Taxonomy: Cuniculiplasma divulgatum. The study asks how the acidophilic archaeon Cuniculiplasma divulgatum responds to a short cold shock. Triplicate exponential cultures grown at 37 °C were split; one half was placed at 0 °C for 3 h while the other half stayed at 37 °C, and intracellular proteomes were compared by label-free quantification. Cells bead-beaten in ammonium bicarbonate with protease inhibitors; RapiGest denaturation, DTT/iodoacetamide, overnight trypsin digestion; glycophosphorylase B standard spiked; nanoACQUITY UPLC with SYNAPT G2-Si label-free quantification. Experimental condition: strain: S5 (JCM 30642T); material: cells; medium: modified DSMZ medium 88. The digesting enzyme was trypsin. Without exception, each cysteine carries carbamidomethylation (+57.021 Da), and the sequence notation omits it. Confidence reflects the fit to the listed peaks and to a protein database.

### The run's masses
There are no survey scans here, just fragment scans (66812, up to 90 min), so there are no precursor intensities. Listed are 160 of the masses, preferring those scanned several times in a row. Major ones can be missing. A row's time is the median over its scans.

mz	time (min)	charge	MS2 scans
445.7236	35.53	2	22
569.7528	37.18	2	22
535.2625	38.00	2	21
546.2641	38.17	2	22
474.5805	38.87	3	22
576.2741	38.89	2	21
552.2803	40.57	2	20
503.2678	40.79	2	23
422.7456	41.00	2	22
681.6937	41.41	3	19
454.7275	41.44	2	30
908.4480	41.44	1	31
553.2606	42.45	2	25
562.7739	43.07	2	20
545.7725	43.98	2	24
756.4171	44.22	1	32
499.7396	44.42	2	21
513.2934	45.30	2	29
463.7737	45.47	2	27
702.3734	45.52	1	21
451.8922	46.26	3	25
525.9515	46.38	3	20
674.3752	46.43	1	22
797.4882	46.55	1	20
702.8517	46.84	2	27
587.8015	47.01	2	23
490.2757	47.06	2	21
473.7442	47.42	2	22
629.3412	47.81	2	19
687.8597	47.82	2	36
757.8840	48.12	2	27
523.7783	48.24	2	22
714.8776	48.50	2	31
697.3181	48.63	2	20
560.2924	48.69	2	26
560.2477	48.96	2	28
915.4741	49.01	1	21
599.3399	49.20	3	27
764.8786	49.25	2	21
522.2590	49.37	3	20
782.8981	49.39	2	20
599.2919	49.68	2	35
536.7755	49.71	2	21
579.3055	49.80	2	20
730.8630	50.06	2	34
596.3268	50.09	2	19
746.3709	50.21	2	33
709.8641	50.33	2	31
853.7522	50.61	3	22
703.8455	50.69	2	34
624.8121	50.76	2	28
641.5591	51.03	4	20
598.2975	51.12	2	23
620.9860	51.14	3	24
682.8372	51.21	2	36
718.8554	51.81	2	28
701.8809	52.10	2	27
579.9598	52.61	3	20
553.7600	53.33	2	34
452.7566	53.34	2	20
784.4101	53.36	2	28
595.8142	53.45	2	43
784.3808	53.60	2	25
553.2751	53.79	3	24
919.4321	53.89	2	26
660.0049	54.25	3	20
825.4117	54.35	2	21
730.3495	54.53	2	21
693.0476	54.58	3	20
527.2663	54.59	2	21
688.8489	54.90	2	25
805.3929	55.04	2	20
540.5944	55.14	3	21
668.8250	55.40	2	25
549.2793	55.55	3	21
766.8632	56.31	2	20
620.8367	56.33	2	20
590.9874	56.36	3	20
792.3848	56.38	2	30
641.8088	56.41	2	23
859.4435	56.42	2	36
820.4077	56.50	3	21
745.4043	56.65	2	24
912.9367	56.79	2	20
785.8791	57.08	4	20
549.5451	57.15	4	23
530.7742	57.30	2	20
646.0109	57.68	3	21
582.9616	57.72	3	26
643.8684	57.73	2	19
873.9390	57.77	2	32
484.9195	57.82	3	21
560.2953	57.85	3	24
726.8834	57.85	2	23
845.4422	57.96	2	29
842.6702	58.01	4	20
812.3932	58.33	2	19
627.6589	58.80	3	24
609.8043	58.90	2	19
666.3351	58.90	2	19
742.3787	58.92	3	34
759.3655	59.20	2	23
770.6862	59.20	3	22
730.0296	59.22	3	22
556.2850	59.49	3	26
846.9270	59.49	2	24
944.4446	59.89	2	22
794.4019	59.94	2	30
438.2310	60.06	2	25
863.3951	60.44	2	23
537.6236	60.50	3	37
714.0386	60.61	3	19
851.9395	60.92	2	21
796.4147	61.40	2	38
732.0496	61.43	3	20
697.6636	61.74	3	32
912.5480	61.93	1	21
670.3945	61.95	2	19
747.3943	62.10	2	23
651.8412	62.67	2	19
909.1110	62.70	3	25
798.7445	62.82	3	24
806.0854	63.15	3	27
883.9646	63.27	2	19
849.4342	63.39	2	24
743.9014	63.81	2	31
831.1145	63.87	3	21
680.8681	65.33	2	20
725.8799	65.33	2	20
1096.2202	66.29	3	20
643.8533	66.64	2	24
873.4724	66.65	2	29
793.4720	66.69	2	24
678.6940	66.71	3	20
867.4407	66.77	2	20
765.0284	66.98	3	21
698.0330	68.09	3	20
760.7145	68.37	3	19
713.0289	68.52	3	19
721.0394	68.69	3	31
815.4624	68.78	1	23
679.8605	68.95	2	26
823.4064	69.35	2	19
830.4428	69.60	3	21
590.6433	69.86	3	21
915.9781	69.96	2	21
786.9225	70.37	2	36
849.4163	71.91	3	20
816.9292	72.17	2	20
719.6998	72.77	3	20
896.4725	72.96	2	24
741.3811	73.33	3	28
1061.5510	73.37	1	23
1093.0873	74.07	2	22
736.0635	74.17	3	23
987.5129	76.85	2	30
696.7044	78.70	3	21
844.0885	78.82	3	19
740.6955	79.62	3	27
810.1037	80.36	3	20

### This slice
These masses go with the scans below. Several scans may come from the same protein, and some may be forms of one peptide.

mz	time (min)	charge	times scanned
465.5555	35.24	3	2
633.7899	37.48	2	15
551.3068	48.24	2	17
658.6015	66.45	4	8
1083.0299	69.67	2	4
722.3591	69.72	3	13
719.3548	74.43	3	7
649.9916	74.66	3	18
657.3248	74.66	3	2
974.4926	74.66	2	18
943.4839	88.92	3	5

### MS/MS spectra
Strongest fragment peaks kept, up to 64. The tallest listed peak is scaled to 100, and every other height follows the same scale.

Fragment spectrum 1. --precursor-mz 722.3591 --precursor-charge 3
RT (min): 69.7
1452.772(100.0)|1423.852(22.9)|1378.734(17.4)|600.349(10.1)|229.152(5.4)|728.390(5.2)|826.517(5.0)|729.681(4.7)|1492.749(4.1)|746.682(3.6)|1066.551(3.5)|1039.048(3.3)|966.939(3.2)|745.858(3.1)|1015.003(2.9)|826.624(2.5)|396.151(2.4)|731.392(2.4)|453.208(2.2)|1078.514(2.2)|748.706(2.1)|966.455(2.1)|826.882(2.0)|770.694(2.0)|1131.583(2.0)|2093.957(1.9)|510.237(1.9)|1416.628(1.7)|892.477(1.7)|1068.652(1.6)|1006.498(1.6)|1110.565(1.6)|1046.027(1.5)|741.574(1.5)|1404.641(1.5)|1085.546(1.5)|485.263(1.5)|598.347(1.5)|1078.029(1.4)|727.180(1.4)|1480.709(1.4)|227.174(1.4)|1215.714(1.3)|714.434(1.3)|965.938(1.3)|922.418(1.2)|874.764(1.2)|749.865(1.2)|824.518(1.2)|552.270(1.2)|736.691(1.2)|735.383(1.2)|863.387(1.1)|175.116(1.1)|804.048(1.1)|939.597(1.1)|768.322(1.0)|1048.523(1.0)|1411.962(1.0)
Peptide call: ELLMAGIEEDTASFNGIGAAR [about even, 60%] / something unlisted [about even, 40%]
Source protein: Formimidoyltetrahydrofolate cyclodeaminase (CPM_0209, A0A1N5SIH1), if the peptide is right
Assignments:
175.116: y1+
728.390: b7+
892.477: y9+

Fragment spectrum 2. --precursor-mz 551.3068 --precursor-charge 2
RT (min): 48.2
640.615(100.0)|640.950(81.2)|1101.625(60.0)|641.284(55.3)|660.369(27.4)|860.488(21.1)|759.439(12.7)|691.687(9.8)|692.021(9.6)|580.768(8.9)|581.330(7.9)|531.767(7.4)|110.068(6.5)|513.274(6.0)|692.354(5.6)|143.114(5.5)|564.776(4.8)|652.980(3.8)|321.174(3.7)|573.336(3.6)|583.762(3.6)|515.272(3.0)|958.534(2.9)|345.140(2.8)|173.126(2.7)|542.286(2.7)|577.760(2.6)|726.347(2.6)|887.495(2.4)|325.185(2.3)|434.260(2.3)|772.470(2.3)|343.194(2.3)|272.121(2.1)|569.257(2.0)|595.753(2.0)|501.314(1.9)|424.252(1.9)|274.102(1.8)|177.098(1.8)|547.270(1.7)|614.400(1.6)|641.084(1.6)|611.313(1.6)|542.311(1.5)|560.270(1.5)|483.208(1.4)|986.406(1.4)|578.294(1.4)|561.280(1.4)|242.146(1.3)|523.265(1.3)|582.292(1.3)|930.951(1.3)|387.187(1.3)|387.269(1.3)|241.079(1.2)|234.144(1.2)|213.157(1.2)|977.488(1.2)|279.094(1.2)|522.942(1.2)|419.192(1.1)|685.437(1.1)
Peptide call: AAADSALLNVR with an M+1 precursor [highly likely, 85%] / something unlisted [less likely, 15%]
Source protein: Formimidoyltetrahydrofolate cyclodeaminase (CPM_0209, A0A1N5SIH1)
Assignments:
501.314: y4+
582.292: b7-H2O+
614.400: y5+
685.437: y6+
772.470: y7+
887.495: y8+
958.534: y9+

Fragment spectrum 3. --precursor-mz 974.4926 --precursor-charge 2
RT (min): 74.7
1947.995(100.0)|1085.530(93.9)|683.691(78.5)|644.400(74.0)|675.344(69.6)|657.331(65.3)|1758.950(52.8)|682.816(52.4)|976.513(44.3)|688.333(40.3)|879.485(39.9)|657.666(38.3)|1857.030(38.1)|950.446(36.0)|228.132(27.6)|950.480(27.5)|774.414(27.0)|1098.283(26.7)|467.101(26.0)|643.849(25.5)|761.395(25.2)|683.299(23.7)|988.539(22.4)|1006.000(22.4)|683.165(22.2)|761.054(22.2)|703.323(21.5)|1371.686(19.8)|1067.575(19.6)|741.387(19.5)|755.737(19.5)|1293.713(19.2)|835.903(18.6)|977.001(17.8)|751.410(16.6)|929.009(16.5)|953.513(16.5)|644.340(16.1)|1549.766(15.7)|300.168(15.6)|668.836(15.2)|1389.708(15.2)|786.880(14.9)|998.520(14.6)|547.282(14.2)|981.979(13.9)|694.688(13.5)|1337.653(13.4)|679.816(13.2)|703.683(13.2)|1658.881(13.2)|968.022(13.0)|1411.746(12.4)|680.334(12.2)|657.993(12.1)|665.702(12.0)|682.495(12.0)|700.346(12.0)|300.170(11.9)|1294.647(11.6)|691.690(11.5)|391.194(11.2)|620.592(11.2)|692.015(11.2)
Peptide call: IWVDMDSLTLVQEAATR [highly likely, 90%]
Source protein: Large ribosomal subunit protein eL19 (rpl19e, A0A1N5VYT9)
Assignments:
300.170: b2+
547.282: y5+
657.331: y6-H2O+
675.344: y6+
774.414: y7+
988.539: y9+
1549.766: y14+
1947.995: parent+

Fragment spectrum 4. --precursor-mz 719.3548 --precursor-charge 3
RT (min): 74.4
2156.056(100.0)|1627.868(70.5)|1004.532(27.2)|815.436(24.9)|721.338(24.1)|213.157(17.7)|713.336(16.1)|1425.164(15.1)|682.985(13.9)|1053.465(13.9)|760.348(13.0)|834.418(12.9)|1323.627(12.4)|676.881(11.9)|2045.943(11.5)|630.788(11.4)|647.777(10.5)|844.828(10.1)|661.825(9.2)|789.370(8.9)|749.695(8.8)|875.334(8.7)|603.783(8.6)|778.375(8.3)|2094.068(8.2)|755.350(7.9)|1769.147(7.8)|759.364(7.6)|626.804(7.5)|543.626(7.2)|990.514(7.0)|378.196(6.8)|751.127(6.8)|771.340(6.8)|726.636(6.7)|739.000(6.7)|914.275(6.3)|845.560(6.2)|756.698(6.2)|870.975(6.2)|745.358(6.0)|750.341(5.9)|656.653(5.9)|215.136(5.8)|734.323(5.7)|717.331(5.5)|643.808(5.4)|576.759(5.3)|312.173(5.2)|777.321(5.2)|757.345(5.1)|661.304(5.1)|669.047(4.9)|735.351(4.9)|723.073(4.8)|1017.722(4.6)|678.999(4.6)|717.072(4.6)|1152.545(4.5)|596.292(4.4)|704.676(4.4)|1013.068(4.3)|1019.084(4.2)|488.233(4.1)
Peptide call: VSDPHIADSMVGLIDDISSGK [highly likely, 90%]
Source protein: DUF1641 domain-containing protein (CPM_1799, A0A1N5WJ75)
Assignments:
378.196: y4+
661.825: b13++
721.338: y7+
745.358: y15-H2O++
834.418: y8+
1004.532: y10+
1053.465: b10+
1152.545: b11+
2156.056: parent+

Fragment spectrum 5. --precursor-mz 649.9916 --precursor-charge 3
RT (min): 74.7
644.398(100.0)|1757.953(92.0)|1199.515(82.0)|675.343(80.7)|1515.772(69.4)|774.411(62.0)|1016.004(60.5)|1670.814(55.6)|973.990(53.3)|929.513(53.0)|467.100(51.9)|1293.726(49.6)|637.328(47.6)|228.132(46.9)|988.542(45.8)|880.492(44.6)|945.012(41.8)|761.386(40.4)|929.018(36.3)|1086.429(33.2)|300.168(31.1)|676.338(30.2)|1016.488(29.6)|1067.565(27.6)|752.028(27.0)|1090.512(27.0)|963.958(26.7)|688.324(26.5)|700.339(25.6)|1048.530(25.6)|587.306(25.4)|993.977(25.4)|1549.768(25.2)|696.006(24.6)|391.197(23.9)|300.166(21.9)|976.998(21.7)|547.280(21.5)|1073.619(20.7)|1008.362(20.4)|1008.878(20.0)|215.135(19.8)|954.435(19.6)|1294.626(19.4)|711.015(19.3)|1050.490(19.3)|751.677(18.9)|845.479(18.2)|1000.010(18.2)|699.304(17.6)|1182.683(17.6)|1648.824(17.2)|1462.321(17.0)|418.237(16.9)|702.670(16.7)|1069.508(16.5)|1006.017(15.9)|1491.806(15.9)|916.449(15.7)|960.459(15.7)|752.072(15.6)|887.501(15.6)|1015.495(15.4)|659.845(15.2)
Same neutral mass as scan 3, at another charge and at about the same time. Recurring here: that scan's b2+, y5+, y6+, y7+, y9+ and y14+.
Peptide call: IWVDMDSLTLVQEAATR [highly likely, 90%]
Source protein: Large ribosomal subunit protein eL19 (rpl19e, A0A1N5VYT9)
Assignments:
300.168: b2+
418.237: y4+
547.280: y5+
675.343: y6+
774.411: y7+
887.501: y8+
960.459: b8+
988.542: y9+
1549.768: y14+
1648.824: y15+

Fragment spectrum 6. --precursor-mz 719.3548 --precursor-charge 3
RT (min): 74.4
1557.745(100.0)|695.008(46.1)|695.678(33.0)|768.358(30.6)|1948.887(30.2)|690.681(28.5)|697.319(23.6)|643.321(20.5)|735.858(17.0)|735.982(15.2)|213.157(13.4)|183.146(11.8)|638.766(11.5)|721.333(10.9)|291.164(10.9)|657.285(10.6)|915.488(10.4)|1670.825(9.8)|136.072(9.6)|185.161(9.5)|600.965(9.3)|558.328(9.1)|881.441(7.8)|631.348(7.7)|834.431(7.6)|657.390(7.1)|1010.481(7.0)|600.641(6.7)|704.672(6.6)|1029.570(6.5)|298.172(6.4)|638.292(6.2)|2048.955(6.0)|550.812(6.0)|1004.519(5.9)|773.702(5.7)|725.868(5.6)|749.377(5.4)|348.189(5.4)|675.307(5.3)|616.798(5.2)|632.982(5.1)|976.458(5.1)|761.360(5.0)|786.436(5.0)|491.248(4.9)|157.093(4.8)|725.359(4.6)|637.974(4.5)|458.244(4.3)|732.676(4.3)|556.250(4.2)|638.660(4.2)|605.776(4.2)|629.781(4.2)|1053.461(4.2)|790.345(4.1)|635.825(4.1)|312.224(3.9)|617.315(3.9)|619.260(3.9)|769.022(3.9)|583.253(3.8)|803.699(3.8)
Same precursor as scan 4 and at about the same time. Recurring here: that scan's b10+, y7+ and y10+.
Peptide call: VSDPHIADSMVGLIDDISSGK [highly likely, 90%]
Source protein: DUF1641 domain-containing protein (CPM_1799, A0A1N5WJ75)
Assignments:
291.164: y3+
721.333: y7+
1004.519: y10+
1053.461: b10+

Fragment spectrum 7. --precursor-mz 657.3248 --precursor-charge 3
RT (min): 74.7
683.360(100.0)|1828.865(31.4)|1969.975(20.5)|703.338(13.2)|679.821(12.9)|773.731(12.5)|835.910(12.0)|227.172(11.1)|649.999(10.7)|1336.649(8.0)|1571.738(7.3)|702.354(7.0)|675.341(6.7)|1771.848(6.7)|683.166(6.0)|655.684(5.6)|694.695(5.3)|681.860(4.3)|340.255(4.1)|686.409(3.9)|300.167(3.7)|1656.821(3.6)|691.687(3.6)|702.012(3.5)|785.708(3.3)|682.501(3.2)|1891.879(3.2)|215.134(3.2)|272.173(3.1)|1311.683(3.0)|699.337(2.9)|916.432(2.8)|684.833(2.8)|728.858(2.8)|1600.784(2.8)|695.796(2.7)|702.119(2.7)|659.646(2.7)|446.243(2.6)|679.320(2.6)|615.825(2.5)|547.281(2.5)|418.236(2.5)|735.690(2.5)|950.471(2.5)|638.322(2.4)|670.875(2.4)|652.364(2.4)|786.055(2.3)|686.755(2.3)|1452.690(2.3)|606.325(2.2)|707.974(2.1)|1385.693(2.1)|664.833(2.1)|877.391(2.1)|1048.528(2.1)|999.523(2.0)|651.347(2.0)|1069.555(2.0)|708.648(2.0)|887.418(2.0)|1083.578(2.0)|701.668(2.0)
Peptide call: IWVDMDSLTLVQEAATR + a sodium ion in place of a proton (+21.982 Da) (site open) [about even, 40%] / something unlisted [about even, 60%]
Source protein: Large ribosomal subunit protein eL19 (rpl19e, A0A1N5VYT9), if the peptide is right
Assignments:
272.173: a2+
300.167: b2+
418.236: y4+
547.281: y5+
675.341: y6+
728.858: y13++
835.910: y15++
1571.738: y14+
1969.975: parent+

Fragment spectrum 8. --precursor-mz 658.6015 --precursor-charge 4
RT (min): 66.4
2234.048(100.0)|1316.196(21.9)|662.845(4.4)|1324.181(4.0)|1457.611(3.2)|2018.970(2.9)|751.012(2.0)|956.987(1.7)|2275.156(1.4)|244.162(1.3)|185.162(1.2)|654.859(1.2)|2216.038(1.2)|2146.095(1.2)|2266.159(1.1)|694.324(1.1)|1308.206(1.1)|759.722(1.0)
Peptide call: unassigned

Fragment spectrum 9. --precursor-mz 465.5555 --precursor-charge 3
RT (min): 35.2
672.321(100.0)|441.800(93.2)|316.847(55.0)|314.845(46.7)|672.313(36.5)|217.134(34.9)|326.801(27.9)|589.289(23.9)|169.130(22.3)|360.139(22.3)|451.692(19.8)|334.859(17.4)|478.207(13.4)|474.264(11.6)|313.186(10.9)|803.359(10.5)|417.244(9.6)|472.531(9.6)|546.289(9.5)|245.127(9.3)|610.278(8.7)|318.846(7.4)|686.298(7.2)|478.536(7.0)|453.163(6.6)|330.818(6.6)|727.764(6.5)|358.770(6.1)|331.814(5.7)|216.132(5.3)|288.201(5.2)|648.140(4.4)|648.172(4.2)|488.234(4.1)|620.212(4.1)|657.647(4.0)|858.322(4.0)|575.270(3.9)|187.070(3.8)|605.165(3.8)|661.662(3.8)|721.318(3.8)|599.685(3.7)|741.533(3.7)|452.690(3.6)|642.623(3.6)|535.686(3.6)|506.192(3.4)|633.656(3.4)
Peptide call: KGYEDQQEEIR [highly likely, 90%]
Source protein: Formimidoyltetrahydrofolate cyclodeaminase (CPM_0209, A0A1N5SIH1)
Assignments:
288.201: y2+
417.244: y3+
546.289: y4+
721.318: b6+

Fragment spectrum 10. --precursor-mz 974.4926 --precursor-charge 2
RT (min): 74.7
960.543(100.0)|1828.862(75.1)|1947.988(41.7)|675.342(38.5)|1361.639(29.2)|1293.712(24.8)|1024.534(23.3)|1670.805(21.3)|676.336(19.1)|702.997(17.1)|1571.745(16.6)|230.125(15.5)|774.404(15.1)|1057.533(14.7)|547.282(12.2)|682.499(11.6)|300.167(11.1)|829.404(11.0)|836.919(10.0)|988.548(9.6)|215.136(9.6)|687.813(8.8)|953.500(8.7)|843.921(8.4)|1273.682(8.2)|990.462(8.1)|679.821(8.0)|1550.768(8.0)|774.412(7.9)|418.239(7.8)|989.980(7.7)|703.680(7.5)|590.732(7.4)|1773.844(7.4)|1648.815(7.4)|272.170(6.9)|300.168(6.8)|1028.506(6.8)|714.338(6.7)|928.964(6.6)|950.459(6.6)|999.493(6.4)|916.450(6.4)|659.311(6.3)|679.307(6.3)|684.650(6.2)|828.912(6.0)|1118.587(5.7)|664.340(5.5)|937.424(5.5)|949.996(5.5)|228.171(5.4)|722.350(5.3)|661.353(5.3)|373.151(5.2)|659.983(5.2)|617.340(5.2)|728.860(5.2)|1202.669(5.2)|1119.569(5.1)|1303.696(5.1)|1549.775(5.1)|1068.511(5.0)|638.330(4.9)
Same precursor as scan 3 and at about the same time. The peaks in common include that scan's b2+, y5+, y6+, y7+, y9+ and y14+.
Peptide call: IWVDMDSLTLVQEAATR [highly likely, 90%]
Source protein: Large ribosomal subunit protein eL19 (rpl19e, A0A1N5VYT9)
Assignments:
300.168: b2+
418.239: y4+
547.282: y5+
675.342: y6+
774.412: y7+
988.548: y9+
1303.696: y12+
1549.775: y14+
1550.768: y14+ 13C
1648.815: y15+
1773.844: b16+
1947.988: parent+

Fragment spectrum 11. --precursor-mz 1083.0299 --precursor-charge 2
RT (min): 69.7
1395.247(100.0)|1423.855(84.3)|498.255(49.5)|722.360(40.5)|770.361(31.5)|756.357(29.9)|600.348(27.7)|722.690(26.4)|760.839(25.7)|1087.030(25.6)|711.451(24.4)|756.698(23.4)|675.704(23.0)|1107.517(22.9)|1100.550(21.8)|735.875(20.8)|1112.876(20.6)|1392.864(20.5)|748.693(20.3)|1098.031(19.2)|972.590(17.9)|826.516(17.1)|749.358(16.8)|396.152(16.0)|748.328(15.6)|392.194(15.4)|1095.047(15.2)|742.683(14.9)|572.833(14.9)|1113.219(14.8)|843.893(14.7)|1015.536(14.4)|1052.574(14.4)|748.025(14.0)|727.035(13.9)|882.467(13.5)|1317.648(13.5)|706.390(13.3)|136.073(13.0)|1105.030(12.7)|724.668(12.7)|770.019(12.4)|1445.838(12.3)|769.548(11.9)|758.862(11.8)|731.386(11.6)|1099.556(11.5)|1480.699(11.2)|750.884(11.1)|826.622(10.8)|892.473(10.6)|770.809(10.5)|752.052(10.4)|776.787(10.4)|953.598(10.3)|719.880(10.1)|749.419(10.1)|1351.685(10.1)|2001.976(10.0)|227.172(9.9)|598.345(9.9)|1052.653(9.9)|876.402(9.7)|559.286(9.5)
Peptide call: ELLMAGIEEDTASFNGIGAAR [about even, 60%] / something unlisted [about even, 40%]
Source protein: Formimidoyltetrahydrofolate cyclodeaminase (CPM_0209, A0A1N5SIH1), if the peptide is right
Assignments:
892.473: y9+

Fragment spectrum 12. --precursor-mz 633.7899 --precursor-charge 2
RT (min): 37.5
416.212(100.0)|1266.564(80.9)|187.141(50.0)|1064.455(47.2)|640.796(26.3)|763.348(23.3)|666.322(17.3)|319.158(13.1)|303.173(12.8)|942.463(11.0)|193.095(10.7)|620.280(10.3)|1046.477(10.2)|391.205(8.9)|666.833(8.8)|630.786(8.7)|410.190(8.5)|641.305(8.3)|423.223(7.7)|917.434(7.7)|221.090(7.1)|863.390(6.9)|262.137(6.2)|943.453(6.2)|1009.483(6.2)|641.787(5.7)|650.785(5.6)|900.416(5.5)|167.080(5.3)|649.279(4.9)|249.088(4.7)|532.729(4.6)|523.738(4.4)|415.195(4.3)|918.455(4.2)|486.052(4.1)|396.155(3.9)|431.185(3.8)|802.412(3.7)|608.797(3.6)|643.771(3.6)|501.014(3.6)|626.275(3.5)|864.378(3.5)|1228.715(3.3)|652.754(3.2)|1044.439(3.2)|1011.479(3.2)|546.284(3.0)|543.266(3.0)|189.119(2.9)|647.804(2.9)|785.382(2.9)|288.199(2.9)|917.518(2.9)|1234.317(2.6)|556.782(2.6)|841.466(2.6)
Peptide call: GYEDQQEEIR [highly likely, 90%]
Source protein: Formimidoyltetrahydrofolate cyclodeaminase (CPM_0209, A0A1N5SIH1)
Assignments:
193.095: a2+
221.090: b2+
288.199: y2+
523.738: y8++
546.284: y4+
785.382: y6-NH3+
802.412: y6+
900.416: y7-NH3+
917.434: y7+
1046.477: y8+

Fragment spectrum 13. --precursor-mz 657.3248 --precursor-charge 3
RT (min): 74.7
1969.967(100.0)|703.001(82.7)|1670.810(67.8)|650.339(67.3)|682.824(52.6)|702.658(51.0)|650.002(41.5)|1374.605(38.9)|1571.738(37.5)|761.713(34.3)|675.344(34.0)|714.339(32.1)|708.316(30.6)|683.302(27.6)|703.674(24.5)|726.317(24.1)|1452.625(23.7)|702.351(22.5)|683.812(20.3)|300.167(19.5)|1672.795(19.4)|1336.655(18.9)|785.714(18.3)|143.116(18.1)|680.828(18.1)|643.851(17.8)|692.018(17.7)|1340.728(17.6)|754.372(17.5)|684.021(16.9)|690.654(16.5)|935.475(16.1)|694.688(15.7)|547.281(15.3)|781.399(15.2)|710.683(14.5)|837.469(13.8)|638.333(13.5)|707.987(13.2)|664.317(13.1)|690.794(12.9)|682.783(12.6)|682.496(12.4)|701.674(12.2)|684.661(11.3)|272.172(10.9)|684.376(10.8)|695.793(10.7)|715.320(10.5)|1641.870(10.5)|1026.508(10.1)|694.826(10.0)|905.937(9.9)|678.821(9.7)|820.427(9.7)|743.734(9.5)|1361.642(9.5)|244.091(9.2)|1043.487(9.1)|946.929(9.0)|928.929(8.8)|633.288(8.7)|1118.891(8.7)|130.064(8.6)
Peptide call: unknown

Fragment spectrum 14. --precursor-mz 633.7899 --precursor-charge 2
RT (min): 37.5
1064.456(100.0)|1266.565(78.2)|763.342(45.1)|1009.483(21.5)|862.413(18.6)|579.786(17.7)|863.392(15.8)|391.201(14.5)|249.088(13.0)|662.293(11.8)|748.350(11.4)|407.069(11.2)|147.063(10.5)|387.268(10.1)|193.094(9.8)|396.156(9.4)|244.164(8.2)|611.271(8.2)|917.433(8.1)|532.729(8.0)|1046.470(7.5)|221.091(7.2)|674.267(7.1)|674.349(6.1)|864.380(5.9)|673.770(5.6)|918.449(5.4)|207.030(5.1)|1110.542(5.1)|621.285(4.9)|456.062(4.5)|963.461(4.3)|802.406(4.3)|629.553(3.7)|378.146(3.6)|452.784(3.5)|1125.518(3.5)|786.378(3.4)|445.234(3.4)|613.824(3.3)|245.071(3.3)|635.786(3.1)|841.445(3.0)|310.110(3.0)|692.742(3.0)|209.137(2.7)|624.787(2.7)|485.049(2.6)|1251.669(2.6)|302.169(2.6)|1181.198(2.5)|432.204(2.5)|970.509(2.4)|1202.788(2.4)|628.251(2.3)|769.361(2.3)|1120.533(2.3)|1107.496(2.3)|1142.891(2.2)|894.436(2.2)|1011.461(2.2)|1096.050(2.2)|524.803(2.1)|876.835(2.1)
Same precursor as scan 12 and at about the same time. Shared peaks include scan 12's b2+, y6+, y7+ and y8+.
Peptide call: GYEDQQEEIR [highly likely, 90%]
Source protein: Formimidoyltetrahydrofolate cyclodeaminase (CPM_0209, A0A1N5SIH1)
Assignments:
193.094: a2+
221.091: b2+
624.787: parent-H2O++
674.349: y5+
802.406: y6+
917.433: y7+
1046.470: y8+
1266.565: parent+

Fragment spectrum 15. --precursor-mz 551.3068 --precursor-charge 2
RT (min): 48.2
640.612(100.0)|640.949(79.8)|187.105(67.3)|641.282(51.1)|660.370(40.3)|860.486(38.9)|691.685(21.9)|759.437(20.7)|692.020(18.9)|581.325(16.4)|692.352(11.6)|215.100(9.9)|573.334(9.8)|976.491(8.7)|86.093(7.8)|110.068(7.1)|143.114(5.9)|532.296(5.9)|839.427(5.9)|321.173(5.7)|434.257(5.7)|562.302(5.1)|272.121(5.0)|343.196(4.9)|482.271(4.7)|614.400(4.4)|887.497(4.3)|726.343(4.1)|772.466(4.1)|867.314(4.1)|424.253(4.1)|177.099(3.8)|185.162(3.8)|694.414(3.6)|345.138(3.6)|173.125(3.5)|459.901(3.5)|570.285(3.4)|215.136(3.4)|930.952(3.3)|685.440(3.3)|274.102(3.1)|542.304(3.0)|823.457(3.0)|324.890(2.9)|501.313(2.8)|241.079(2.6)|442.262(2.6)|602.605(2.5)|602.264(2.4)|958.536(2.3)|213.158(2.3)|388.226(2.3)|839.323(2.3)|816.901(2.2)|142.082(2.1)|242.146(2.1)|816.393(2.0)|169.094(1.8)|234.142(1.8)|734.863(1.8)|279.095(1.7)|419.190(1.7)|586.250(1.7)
Peptide call: AAADSALLNVR with an M+1 precursor [highly likely, 85%] / something unlisted [less likely, 15%]
Source protein: Formimidoyltetrahydrofolate cyclodeaminase (CPM_0209, A0A1N5SIH1)
Assignments:
388.226: y3+
501.313: y4+
542.304: parent-NH3++
614.400: y5+
685.440: y6+
772.466: y7+
887.497: y8+
958.536: y9+

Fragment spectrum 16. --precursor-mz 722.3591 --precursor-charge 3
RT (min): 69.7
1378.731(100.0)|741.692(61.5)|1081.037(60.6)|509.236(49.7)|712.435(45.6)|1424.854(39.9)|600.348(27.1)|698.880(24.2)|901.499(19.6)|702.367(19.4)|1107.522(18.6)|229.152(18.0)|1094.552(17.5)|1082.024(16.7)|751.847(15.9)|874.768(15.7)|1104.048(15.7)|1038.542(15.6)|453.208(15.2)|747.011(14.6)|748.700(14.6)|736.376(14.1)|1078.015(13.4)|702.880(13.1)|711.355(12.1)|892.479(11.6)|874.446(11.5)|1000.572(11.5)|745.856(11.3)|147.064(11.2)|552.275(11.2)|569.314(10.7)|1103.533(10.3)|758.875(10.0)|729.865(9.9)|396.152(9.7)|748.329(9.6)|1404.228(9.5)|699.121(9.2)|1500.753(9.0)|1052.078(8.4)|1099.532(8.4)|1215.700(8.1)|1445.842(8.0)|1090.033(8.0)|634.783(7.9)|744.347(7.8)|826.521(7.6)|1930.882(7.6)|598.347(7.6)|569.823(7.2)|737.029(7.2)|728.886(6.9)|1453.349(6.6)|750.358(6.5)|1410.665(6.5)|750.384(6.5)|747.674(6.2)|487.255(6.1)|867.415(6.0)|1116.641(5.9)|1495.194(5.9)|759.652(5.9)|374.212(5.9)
Peptide call: ELLMAGIEEDTASFNGIGAAR [about even, 60%] / something unlisted [about even, 40%]
Source protein: Formimidoyltetrahydrofolate cyclodeaminase (CPM_0209, A0A1N5SIH1), if the peptide is right
Assignments:
374.212: y4+
487.255: b4+
874.446: y9-H2O+
892.479: y9+

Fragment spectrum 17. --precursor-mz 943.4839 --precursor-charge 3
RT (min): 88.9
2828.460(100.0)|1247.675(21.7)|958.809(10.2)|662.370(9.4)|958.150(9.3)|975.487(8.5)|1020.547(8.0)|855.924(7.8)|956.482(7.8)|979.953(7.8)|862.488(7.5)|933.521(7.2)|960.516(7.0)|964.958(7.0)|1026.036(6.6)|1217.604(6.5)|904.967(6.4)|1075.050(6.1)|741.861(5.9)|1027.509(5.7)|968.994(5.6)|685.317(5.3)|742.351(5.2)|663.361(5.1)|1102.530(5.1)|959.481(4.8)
Peptide call: ELESSSPAPGGGSAAALVGAVSASLGLMVSR [about even, 60%] / something unlisted [about even, 40%]
Source protein: Formimidoyltetrahydrofolate cyclodeaminase (CPM_0209, A0A1N5SIH1), if the peptide is right
Assignments:
662.370: y6+
862.488: y8+
933.521: y9+
1020.547: y10+
1247.675: y13+
2828.460: parent+

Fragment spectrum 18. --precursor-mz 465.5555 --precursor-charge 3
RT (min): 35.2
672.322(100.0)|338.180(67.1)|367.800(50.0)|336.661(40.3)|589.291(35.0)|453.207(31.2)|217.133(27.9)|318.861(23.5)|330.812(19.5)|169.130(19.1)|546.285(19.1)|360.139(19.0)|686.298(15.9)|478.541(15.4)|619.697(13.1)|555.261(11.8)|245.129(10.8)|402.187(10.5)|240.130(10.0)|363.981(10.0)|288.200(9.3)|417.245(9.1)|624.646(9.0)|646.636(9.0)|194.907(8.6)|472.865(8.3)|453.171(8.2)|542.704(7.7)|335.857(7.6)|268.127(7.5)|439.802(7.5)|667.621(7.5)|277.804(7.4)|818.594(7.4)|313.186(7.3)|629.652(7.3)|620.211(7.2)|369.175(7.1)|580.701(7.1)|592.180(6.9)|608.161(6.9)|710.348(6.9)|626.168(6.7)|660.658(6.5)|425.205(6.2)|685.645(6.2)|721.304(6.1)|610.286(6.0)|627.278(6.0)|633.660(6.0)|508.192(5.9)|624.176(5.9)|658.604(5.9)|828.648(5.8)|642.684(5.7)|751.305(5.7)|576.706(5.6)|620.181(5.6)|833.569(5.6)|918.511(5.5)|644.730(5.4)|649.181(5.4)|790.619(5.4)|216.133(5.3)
Same precursor as scan 9 and at about the same time. Shared peaks include scan 9's b6+, y2+, y3+ and y4+.
Peptide call: KGYEDQQEEIR [highly likely, 90%]
Source protein: Formimidoyltetrahydrofolate cyclodeaminase (CPM_0209, A0A1N5SIH1)
Assignments:
288.200: y2+
417.245: y3+
546.285: y4+
721.304: b6+

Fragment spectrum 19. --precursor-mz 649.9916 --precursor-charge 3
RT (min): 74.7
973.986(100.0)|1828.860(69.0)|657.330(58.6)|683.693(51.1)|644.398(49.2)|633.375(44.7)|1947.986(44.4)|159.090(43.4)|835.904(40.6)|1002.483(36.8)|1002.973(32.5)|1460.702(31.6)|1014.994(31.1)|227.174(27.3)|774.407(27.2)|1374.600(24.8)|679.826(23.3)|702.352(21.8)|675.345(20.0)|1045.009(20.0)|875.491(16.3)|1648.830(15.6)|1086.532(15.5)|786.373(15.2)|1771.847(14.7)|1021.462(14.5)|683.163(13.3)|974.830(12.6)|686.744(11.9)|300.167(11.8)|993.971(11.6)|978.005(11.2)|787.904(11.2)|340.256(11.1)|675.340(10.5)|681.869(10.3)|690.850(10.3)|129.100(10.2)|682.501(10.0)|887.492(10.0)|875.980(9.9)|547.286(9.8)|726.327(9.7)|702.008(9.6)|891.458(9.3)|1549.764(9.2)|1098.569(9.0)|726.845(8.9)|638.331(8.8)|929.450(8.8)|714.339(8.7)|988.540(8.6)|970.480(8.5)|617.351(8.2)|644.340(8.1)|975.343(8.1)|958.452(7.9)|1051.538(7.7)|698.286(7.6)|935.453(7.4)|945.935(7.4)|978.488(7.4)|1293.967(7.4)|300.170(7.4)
The same precursor as scan 5 and at about the same time. The peaks in common include that scan's b2+, y5+, y6+, y7+, y8+, y9+ and y15+.
Peptide call: IWVDMDSLTLVQEAATR [highly likely, 90%]
Source protein: Large ribosomal subunit protein eL19 (rpl19e, A0A1N5VYT9)
Assignments:
159.090: Imm-W
300.170: b2+
547.286: y5+
657.330: y6-H2O+
675.340: y6+
774.407: y7+
887.492: y8+
988.540: y9+
1648.830: y15+
1947.986: parent+

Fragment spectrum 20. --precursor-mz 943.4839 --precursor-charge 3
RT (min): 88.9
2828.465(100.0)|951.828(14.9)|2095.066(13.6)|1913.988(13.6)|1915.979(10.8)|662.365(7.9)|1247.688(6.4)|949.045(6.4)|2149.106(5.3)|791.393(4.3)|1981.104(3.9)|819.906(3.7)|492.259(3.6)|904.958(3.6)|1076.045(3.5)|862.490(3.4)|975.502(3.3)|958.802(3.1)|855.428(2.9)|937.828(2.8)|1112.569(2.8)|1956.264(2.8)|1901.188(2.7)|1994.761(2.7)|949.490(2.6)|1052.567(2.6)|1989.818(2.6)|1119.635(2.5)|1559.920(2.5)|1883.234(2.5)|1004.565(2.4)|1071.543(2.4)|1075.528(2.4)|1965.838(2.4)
Peptide call: ELESSSPAPGGGSAAALVGAVSASLGLMVSR [about even, 60%] / something unlisted [about even, 40%]
Source protein: Formimidoyltetrahydrofolate cyclodeaminase (CPM_0209, A0A1N5SIH1), if the peptide is right
Assignments:
492.259: y4+
662.365: y6+
862.490: y8+
937.828: parent-NH3+++
1119.635: y11+
1247.688: y13+
1913.988: y22-NH3+
2149.106: b25-H2O+
2828.465: parent+

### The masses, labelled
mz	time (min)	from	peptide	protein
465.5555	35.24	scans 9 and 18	KGYEDQQEEIR	Formimidoyltetrahydrofolate cyclodeaminase (A0A1N5SIH1)
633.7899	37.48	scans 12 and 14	GYEDQQEEIR	Formimidoyltetrahydrofolate cyclodeaminase (A0A1N5SIH1)
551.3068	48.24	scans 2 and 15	AAADSALLNVR with an M+1 precursor	Formimidoyltetrahydrofolate cyclodeaminase (A0A1N5SIH1)
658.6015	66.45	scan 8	no label	-
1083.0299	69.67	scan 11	ELLMAGIEEDTASFNGIGAAR (uncertain)	Formimidoyltetrahydrofolate cyclodeaminase (A0A1N5SIH1), if the peptide is right
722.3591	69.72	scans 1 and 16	ELLMAGIEEDTASFNGIGAAR (uncertain)	Formimidoyltetrahydrofolate cyclodeaminase (A0A1N5SIH1), if the peptide is right
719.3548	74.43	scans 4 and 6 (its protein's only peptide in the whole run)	VSDPHIADSMVGLIDDISSGK	DUF1641 domain-containing protein (A0A1N5WJ75) (rests on one peptide)
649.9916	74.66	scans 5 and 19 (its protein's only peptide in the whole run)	IWVDMDSLTLVQEAATR	rpl19e (rests on one peptide)
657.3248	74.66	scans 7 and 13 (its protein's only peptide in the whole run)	IWVDMDSLTLVQEAATR plus a sodium ion in place of a proton (+21.982 Da), site not determined (only a guess)	rpl19e, if the peptide is right (rests on one peptide)
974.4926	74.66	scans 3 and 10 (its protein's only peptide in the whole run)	IWVDMDSLTLVQEAATR	rpl19e (rests on one peptide)
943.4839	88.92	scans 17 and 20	ELESSSPAPGGGSAAALVGAVSASLGLMVSR (uncertain)	Formimidoyltetrahydrofolate cyclodeaminase (A0A1N5SIH1), if the peptide is right

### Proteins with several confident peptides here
- Scans 2, 9, 12, 14, 15 and 18: 3 peptides of Formimidoyltetrahydrofolate cyclodeaminase (CPM_0209, A0A1N5SIH1). These scans cover residues 46-56 and 153-163 of its 210 residues. Scans 1, 11, 16, 17 and 20 may belong here too.